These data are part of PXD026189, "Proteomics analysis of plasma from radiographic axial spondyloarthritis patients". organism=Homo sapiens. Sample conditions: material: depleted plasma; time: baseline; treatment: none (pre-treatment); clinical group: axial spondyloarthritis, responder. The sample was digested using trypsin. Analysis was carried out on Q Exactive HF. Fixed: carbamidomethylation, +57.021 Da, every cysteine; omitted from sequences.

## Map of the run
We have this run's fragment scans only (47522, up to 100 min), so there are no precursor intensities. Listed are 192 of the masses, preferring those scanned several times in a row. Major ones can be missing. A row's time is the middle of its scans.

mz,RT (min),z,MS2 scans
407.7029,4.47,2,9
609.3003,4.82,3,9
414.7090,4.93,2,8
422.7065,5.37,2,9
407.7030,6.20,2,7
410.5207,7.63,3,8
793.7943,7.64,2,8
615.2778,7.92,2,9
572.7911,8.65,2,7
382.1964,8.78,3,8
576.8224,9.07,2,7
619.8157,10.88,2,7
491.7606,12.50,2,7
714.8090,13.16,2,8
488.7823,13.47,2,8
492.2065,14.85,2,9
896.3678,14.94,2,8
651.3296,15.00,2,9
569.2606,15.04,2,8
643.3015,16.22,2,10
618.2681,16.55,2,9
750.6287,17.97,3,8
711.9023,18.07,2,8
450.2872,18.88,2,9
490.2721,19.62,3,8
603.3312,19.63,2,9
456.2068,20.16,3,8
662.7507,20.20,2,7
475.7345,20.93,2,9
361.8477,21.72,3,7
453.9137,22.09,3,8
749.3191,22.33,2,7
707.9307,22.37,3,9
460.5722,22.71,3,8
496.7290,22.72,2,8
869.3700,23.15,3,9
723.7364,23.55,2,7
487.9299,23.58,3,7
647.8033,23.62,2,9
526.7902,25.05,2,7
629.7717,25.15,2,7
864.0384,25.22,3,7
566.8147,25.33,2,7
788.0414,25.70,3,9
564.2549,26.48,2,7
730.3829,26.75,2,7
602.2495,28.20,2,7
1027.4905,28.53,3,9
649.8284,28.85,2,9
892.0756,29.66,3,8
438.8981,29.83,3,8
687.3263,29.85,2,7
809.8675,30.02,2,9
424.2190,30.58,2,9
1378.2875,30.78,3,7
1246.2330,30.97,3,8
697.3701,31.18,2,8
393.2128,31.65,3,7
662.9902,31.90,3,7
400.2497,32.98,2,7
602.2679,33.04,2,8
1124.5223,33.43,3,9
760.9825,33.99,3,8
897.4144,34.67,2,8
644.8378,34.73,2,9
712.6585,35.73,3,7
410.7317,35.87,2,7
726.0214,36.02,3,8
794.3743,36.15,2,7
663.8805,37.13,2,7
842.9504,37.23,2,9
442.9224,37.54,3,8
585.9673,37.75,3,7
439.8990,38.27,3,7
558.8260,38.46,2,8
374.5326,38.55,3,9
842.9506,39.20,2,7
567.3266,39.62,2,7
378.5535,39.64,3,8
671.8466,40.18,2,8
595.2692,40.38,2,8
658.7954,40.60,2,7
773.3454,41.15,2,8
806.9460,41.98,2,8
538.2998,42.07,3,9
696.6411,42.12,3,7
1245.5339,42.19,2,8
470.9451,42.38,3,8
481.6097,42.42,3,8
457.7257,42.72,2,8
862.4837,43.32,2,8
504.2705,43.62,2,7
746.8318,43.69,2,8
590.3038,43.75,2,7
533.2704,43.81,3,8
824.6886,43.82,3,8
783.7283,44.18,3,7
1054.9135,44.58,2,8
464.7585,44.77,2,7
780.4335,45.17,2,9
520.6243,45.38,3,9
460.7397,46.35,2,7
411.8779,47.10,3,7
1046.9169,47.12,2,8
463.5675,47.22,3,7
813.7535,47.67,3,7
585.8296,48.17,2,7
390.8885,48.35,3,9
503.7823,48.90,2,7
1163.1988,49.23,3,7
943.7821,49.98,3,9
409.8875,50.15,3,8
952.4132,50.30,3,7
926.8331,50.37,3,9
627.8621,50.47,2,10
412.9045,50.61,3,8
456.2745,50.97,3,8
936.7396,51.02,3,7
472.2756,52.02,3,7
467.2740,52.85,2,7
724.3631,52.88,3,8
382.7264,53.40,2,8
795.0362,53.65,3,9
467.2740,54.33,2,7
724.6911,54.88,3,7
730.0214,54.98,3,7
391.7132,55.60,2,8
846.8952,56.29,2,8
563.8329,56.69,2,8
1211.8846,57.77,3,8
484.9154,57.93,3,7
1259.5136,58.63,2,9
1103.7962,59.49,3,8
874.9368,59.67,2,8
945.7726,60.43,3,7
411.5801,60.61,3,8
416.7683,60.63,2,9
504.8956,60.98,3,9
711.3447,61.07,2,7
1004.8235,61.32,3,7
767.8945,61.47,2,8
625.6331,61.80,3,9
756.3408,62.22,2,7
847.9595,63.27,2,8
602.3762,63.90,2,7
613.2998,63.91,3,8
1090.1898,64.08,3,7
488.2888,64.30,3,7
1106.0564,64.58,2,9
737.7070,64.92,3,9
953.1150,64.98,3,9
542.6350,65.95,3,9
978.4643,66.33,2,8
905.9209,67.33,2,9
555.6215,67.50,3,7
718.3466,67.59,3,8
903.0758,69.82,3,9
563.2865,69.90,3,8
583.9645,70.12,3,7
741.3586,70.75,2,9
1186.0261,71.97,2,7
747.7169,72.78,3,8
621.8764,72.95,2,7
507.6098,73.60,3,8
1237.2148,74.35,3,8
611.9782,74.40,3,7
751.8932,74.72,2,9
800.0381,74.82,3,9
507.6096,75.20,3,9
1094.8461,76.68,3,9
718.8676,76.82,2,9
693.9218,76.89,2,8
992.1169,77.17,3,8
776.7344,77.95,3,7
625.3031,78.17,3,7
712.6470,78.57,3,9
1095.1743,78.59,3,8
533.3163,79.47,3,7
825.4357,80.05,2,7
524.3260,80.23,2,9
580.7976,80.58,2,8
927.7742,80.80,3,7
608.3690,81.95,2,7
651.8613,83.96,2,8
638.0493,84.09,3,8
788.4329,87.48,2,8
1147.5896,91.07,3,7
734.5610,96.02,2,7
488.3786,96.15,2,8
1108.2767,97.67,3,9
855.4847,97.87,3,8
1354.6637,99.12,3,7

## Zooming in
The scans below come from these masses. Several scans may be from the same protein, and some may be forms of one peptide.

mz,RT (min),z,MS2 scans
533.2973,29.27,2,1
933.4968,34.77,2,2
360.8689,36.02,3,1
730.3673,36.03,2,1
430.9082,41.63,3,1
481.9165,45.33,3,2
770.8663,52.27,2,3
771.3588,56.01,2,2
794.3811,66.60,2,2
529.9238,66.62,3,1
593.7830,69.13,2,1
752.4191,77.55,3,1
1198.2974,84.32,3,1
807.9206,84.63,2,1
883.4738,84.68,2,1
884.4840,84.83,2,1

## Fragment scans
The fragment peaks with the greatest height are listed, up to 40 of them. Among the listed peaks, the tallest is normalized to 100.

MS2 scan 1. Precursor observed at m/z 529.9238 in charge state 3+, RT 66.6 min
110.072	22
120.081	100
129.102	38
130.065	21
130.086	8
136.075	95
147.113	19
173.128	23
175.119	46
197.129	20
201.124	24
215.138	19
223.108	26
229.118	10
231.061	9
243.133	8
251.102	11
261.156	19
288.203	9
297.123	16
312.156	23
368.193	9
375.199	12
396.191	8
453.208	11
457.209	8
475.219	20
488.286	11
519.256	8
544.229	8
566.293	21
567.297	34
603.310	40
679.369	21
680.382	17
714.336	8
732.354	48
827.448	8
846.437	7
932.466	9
Identified fragments: y1-H2O at 129.102, y1-NH3 at 130.086, immonium Y at 136.075, y1 at 147.113, a2 at 215.138, b2 at 243.133, y2 at 261.156, b3-H2O at 312.156, y3 at 375.199, b4-H2O at 475.219, y4 at 488.286, y5 at 603.310, y6-H2O at 714.336, y6 at 732.354, y8 at 932.466
Peptide candidates:
1) ELSYYSLEDLNNK, 99%
Protein: Complement C5 (C5, P01031)

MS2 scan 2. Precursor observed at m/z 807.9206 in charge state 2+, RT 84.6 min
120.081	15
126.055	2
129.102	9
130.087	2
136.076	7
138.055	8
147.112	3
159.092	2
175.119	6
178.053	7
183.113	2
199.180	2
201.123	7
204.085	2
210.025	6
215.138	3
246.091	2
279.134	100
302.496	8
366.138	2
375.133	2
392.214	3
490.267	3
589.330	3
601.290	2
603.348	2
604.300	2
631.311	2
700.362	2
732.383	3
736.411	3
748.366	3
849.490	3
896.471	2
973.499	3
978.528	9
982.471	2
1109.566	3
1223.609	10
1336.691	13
Identified fragments: immonium F at 120.081, immonium Y at 136.076, int MN at 246.091, y2 at 279.134, int EMN at 375.133, y3 at 392.214, b4 at 490.267, b5 at 589.330, b6 at 736.411, b7 at 849.490, b8 at 978.528, b9 at 1109.566, b10 at 1223.609, b11 at 1336.691
Peptide candidates:
1) VFKDVFLEMNIPY, 99%
Protein: Complement C5 (C5, P01031)

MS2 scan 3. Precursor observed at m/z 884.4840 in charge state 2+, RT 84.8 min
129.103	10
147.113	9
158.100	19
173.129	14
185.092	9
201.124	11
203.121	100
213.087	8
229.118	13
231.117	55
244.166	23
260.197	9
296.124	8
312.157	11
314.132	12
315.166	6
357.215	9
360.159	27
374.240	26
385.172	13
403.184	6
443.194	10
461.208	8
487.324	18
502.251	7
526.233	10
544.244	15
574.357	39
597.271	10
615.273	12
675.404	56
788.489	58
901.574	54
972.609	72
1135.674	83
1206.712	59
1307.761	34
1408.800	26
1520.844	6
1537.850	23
Identified fragments: y1-H2O at 129.103, y1 at 147.113, int SL-CO at 173.129, int SL at 201.124, a2 at 203.121, int VE at 229.118, b2 at 231.117, y2 at 260.197, int SLN at 315.166, y3-NH3 at 357.215, b3 at 360.159, y3 at 374.240, int ETTA at 403.184, b4-H2O at 443.194, b4 at 461.208, y4 at 487.324, b5-H2O at 544.244, y5 at 574.357, y6 at 675.404, y7 at 788.489, y8 at 901.574, y9 at 972.609, y10 at 1135.674, y11 at 1206.712, y12 at 1307.761, y13 at 1408.800, y14 at 1537.850
Peptide candidates:
1) MVETTAYALLTSLNLK, 99%
Protein: Complement C5 (C5, P01031)

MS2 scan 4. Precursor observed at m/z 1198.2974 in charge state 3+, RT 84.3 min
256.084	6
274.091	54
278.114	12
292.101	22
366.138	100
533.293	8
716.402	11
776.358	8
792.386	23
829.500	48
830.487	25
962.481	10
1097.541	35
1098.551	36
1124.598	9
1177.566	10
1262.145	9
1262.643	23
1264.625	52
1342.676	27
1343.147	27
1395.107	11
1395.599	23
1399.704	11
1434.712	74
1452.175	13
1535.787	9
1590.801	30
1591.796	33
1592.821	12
Identified fragments: y5 at 533.293, b6 at 716.402, y7 at 792.386, b7 at 829.500, y9 at 962.481, b20-NH3(2+) at 1098.551, y11 at 1177.566, y12 at 1264.625, b26(2+) at 1399.704, y14 at 1434.712, y16 at 1590.801, y16 M+1 at 1591.796
Peptide candidates:
1) KQLQFALPDSLTTWEIQGVGISNTGICVADTVK selected as M+3, 90%
Protein: Complement C5 (C5, P01031)

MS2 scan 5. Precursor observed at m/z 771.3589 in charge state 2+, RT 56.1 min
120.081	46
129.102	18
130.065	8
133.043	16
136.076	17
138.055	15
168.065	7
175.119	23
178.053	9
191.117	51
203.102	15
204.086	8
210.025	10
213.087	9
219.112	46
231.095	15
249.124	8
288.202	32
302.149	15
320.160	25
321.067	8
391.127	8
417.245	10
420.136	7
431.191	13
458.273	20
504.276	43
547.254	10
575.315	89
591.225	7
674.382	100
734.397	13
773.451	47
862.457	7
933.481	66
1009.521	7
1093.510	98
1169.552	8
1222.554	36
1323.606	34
Identified fragments: immonium F at 120.081, immonium C(cam) at 133.043, y1 at 175.119, a2 at 191.117, int TE-CO at 203.102, int TE-H2O at 213.087, b2 at 219.112, int TE at 231.095, int FT at 249.124, y2 at 288.202, b3-H2O at 302.149, b3 at 320.160, int CC at 321.067, int TEC at 391.127, y3 at 417.245, int CCV at 420.136, b4-H2O at 431.191, y4 at 504.276, y9(2+) at 547.254, y5 at 575.315, b5-H2O at 591.225, y6 at 674.382, y7 at 773.451, y8 at 933.481, y9 at 1093.510, y10 at 1222.554, y11 at 1323.606
Peptide candidates:
1) AFTECCVVASQ(deam)LR, 99%
Protein: Complement C5 (C5, P01031)

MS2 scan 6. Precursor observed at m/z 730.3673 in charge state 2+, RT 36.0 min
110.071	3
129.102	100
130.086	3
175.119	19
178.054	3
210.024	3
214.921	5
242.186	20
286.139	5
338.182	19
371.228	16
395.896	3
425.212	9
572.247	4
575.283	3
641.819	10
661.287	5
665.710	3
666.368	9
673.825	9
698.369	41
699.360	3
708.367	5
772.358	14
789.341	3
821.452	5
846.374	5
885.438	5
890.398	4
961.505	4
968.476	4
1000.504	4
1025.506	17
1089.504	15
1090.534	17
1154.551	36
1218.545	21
Identified fragments: y1 at 175.119, b2 at 242.186, y2 at 338.182, b3 at 371.228, y3 at 425.212, y4 at 572.247, b5 at 575.283, y11(2+) at 673.825, precursor-CH4SO(2+) at 698.369, y6-CH4SO at 708.367, y6 at 772.358, y7-CH4SO at 821.452, y7 at 885.438, y9-CH4SO at 1025.506, y9 at 1089.504, y10-CH4SO at 1154.551, y10 at 1218.545
Peptide candidates:
1) LKEGM(ox)LSIM(ox)SYR, 99%
Protein: Complement C5 (C5, P01031)

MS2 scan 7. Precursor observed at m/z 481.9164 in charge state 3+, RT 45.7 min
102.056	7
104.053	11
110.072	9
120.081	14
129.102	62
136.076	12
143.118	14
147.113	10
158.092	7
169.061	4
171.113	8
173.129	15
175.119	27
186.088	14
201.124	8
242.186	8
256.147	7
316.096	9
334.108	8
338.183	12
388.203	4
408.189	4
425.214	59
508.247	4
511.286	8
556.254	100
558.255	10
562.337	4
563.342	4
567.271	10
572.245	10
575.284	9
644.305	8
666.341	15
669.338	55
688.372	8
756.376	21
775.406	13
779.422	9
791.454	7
Against scan 6, this peptide measures about 15.99 Da lighter. The peaks in common include scan 6's b2, b5, y1, y2 and y3. Moved by the same mass: that scan's y4 to 556.254, y6 to 756.376.
Identified fragments: immonium E at 102.056, immonium M at 104.053, immonium Y at 136.076, y1-NH3 at 158.092, int LS-CO at 173.129, y1 at 175.119, int LS at 201.124, b2 at 242.186, int EGM(ox)-H2O at 316.096, int EGM(ox) at 334.108, y2 at 338.183, b7(2+) at 388.203, y3-NH3 at 408.189, y3 at 425.214, b5-CH4SO at 511.286, y4 at 556.254, b5-NH3 at 558.255, b5 at 575.284, y5 at 669.338, b6 at 688.372, y6 at 756.376, b7 at 775.406
Peptide candidates:
1) LKEGM(ox)LSIMSYR, 98%
Protein: Complement C5 (C5, P01031)

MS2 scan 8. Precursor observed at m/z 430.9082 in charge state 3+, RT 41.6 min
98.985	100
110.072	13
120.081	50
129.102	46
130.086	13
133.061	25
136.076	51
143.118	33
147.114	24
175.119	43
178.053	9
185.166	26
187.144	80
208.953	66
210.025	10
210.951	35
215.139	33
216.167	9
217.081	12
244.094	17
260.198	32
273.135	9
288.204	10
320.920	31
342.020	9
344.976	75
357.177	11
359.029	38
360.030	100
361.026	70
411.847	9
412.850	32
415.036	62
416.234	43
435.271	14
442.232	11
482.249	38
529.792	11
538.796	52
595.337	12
Identified fragments: y1 at 175.119, a2 at 187.144, b2 at 215.139, y2 at 288.204, y8(2+) at 482.249, y9-H2O(2+) at 529.792, y9(2+) at 538.796, y10(2+) at 595.337
Peptide candidates:
1) TLLPVSKPEIR plus a calcium ion in place of two protons (+37.947 Da), site not determined, 90%
Protein: Complement C5 (C5, P01031)

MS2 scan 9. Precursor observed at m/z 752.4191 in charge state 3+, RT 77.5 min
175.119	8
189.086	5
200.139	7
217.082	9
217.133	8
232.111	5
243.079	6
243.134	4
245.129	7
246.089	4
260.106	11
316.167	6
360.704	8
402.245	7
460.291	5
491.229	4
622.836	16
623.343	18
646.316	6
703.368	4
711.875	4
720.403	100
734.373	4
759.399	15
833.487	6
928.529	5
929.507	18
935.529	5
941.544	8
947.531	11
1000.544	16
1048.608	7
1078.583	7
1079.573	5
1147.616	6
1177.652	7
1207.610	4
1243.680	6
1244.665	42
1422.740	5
Identified fragments: y1 at 175.119, b2 at 200.139, int LE at 243.134, int MN at 246.089, y6(2+) at 360.704, y4 at 460.291, y5 at 623.343, y6-NH3 at 703.368, b12(2+) at 711.875, y6 at 720.403, y7 at 833.487, y8-H2O at 929.507, b8 at 935.529, y8 at 947.531, b9 at 1048.608, y9 at 1078.583, b10 at 1177.652, y10 at 1207.610, b12 at 1422.740
Peptide candidates:
1) AKVFKDVFLEMNIPYSVVR, 90%
Protein: Complement C5 (C5, P01031)

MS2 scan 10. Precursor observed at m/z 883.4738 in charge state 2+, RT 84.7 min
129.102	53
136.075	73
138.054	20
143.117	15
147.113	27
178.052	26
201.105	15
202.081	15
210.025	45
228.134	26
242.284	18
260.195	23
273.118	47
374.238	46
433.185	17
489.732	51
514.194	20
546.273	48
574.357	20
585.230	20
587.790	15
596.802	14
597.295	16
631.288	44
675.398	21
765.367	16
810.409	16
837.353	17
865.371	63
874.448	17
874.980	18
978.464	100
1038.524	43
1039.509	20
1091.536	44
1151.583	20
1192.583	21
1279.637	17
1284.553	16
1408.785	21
Relative to scan 3, this peptide measures about 2.02 Da lighter. Recurring here: scan 3's y1, y2, y3, y5, y6 and y13.
Identified fragments: y1-H2O at 129.102, immonium Y at 136.075, y1 at 147.113, int LN at 228.134, y2 at 260.195, y3 at 374.238, y5 at 574.357, b6 at 631.288, y6 at 675.398, b8 at 865.371, precursor-H2O(2+) at 874.448, b9 at 978.464, b10 at 1091.536, b11 at 1192.583, b12 at 1279.637, y13 at 1408.785
Peptide candidates:
1) M(ox)VE(-h2o)TTAYALLTSLNLK, 65%
2) M(ox)VETT(-h2o)AYALLTSLNLK, 10%
3) M(ox)VET(-h2o)TAYALLTSLNLK, 10%
Protein: Complement C5 (C5, P01031)

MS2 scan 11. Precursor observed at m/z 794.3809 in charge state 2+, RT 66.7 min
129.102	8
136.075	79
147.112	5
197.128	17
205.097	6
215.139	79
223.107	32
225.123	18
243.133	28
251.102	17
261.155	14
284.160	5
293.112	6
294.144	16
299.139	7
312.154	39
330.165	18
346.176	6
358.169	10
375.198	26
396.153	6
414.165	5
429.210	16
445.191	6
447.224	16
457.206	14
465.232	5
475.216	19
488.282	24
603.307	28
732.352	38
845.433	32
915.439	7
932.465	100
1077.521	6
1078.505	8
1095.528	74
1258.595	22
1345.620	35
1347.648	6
Same neutral mass as scan 1, at another charge and at about the same time. The peaks in common include scan 1's b2, y1, y2, y3, y4, y5, y6 and y8.
Identified fragments: y1-H2O at 129.102, immonium Y at 136.075, y1 at 147.112, a2 at 215.139, int SY-CO at 223.107, b2-H2O at 225.123, b2 at 243.133, int SY at 251.102, y2 at 261.155, b3-H2O at 312.154, b3 at 330.165, y3-NH3 at 358.169, y3 at 375.198, int SYY-H2O at 396.153, int SYY at 414.165, int SLED at 445.191, int DLNN at 457.206, b4-H2O at 475.216, y4 at 488.282, y5 at 603.307, y6 at 732.352, y7 at 845.433, y8-NH3 at 915.439, y8 at 932.465, y9-H2O at 1077.521, y9-NH3 at 1078.505, y9 at 1095.528, y10 at 1258.595, y11 at 1345.620
Peptide candidates:
1) ELSYYSLEDLNNK, 99%
Protein: Complement C5 (C5, P01031)

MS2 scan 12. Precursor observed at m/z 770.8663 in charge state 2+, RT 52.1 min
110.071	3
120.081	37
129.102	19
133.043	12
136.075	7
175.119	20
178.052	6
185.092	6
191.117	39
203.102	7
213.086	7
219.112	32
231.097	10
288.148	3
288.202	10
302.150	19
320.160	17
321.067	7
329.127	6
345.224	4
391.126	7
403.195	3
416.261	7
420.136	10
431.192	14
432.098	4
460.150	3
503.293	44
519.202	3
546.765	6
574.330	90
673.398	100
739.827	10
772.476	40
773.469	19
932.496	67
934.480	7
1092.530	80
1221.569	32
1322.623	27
Compared with scan 5, this peptide measures about 0.99 Da lighter. Recurring here: scan 5's b2, b3, y1 and y2. Shifted by that mass: scan 5's y3 to 416.261, y4 to 503.293, y5 to 574.330, y6 to 673.398, y8 to 932.496.
Identified fragments: immonium F at 120.081, immonium C(cam) at 133.043, y1 at 175.119, a2 at 191.117, int TE-CO at 203.102, int TE-H2O at 213.086, b2 at 219.112, int TE at 231.097, y2 at 288.202, b3-H2O at 302.150, b3 at 320.160, int CC at 321.067, int TEC at 391.126, y3 at 416.261, int CCV at 420.136, b4-H2O at 431.192, y4 at 503.293, int CCVV at 519.202, y9(2+) at 546.765, y5 at 574.330, y6 at 673.398, y8 at 932.496, y9 at 1092.530, y10 at 1221.569, y11 at 1322.623
Peptide candidates:
1) AFTECCVVASQLR, 99%
Protein: Complement C5 (C5, P01031)

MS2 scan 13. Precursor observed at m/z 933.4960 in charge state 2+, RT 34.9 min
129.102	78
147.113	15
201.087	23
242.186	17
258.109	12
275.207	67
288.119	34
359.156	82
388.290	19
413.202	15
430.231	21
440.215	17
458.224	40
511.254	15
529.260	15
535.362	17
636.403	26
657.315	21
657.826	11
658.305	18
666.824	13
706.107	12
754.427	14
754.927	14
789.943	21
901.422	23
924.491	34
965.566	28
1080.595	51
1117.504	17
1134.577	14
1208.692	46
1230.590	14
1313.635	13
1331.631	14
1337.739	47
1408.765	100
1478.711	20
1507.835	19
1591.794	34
Identified fragments: y1-H2O at 129.102, y1 at 147.113, int EA at 201.087, int IK at 242.186, int GEA at 258.109, y2 at 275.207, b3 at 288.119, b4 at 359.156, y3 at 388.290, a5 at 430.231, b5-H2O at 440.215, b5 at 458.224, b6-H2O at 511.254, b6 at 529.260, y4 at 535.362, y5 at 636.403, b13-H2O(2+) at 657.315, b7 at 658.305, y13(2+) at 754.427, y13(2+) M+1 at 754.927, y14(2+) at 789.943, b9 at 901.422, precursor-H2O(2+) at 924.491, y8 at 965.566, y9 at 1080.595, b11 at 1117.504, y10 at 1208.692, b12 at 1230.590, b13-H2O at 1313.635, b13 at 1331.631, y11 at 1337.739, y12 at 1408.765, b14 at 1478.711, y13 at 1507.835, b15 at 1591.794
Peptide candidates:
1) TGEAVAEKDSEITFIKK, 99%
Protein: Complement C5 (C5, P01031)

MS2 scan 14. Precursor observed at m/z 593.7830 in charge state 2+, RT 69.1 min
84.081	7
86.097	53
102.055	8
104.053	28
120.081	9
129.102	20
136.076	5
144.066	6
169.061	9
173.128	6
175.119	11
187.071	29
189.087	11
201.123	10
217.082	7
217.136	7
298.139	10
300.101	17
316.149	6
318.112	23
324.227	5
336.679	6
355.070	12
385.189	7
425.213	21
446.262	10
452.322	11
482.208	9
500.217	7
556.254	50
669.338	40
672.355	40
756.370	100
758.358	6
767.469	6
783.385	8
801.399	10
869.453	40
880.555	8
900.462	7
Against scan 7, the neutral mass is about 257.18 Da lighter. Shared peaks include that scan's y1, y3, y4, y5 and y6. Shifted by that mass: scan 7's b5 to 318.112 (b3 here).
Identified fragments: immonium L/I at 86.097, a1 at 102.055, immonium M at 104.053, immonium Y at 136.076, b2-H2O at 169.061, int LS-CO at 173.128, y1 at 175.119, b2 at 187.071, int LS at 201.123, b3-H2O at 300.101, b3 at 318.112, y3 at 425.213, b5-H2O at 500.217, y4 at 556.254, y5 at 669.338, y6 at 756.370, y7 at 869.453
Peptide candidates:
1) EGMLSIMSYR, 99%
Protein: Complement C5 (C5, P01031)
Probable second peptide in the scan: DTVIKPLLVEPEGLEK, charge 3, m/z 594.01; its peaks: b2 at 217.082, b3 at 316.149, y4 at 446.262, y6 at 672.355, b7 at 767.469, y7 at 801.399, b8 at 880.555, y8 at 900.462

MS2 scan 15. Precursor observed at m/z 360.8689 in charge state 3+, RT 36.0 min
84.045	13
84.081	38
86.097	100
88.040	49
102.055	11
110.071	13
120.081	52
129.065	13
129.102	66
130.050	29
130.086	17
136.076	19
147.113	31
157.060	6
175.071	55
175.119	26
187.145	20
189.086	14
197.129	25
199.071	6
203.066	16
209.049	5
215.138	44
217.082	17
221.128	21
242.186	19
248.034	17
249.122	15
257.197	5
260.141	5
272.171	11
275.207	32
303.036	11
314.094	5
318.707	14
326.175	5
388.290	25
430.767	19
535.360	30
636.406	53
Relative to scan 13, this peptide measures about 785.39 Da lighter. Shared peaks include that scan's y1, y2, y3, y4 and y5.
Identified fragments: immonium E-H2O at 84.045, immonium K-NH3 at 84.081, immonium L/I at 86.097, a1 at 88.040, immonium E at 102.055, immonium F at 120.081, y1-H2O at 129.102, y1-NH3 at 130.086, y1 at 147.113, a2 at 175.071, int IT-CO at 187.145, int SE-CO at 189.086, int IT-H2O at 197.129, int SE-H2O at 199.071, b2 at 203.066, int IT at 215.138, int SE at 217.082, int TF-CO at 221.128, int IK at 242.186, int TF at 249.122, y2-H2O at 257.197, y2 at 275.207, b3-H2O at 314.094, y5(2+) at 318.707, y3 at 388.290, y7-H2O(2+) at 430.767, y4 at 535.360, y5 at 636.406
Peptide candidates:
1) DSEITFIKK, 99%
Protein: Complement C5 (C5, P01031)

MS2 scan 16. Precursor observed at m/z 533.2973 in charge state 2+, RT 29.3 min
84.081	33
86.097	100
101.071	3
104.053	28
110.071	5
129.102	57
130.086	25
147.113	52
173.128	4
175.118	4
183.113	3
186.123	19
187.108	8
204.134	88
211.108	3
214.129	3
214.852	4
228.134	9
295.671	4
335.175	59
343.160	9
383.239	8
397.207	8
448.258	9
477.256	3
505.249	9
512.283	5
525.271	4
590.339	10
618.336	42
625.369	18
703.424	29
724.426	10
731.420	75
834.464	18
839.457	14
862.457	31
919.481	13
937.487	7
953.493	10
Identified fragments: immonium K-NH3 at 84.081, immonium L/I at 86.097, immonium Q at 101.071, immonium M at 104.053, y1-H2O at 129.102, y1-NH3 at 130.086, y1 at 147.113, y2-H2O at 186.123, y2-NH3 at 187.108, y2 at 204.134, b2 at 214.129, y3 at 335.175, y4 at 448.258, a4 at 477.256, b4 at 505.249, a5 at 590.339, b5 at 618.336, a6 at 703.424, b6 at 731.420, a7 at 834.464, b7 at 862.457, b8 at 919.481
Peptide candidates:
1) GRQYLIMGK, 99%
Protein: Complement C5 (C5, P01031)

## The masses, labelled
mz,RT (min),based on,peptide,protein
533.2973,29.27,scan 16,GRQYLIMGK,C5
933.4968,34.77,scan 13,TGEAVAEKDSEITFIKK,C5
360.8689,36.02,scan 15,DSEITFIKK,C5
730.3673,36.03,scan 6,LKEGM(ox)LSIM(ox)SYR,C5
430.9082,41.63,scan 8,"TLLPVSKPEIR, carrying a calcium ion in place of two protons (+37.947 Da) at an undetermined site",C5
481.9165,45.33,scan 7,LKEGM(ox)LSIMSYR,C5
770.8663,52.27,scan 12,AFTECCVVASQLR,C5
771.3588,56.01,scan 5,AFTECCVVASQ(deam)LR,C5
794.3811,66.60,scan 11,ELSYYSLEDLNNK,C5
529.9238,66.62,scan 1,ELSYYSLEDLNNK,C5
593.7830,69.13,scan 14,EGMLSIMSYR,C5
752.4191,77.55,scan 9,AKVFKDVFLEMNIPYSVVR,C5
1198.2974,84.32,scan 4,KQLQFALPDSLTTWEIQGVGISNTGICVADTVK selected as M+3,C5
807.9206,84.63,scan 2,VFKDVFLEMNIPY,C5
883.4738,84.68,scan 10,M(ox)VE(-h2o)TTAYALLTSLNLK (site uncertain),C5
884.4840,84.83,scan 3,MVETTAYALLTSLNLK,C5

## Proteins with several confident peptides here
- Scans 1, 2, 3, 4, 5, 6, 7, 8, 9, 10, 11, 12, 13, 14, 15 and 16: 12 peptides of Complement C5 (C5, P01031). These scans cover residues 309-321, 727-739, 756-766, 784-835, 1049-1060, 1247-1262, 1587-1603 and 1614-1622 of its 1676 residues.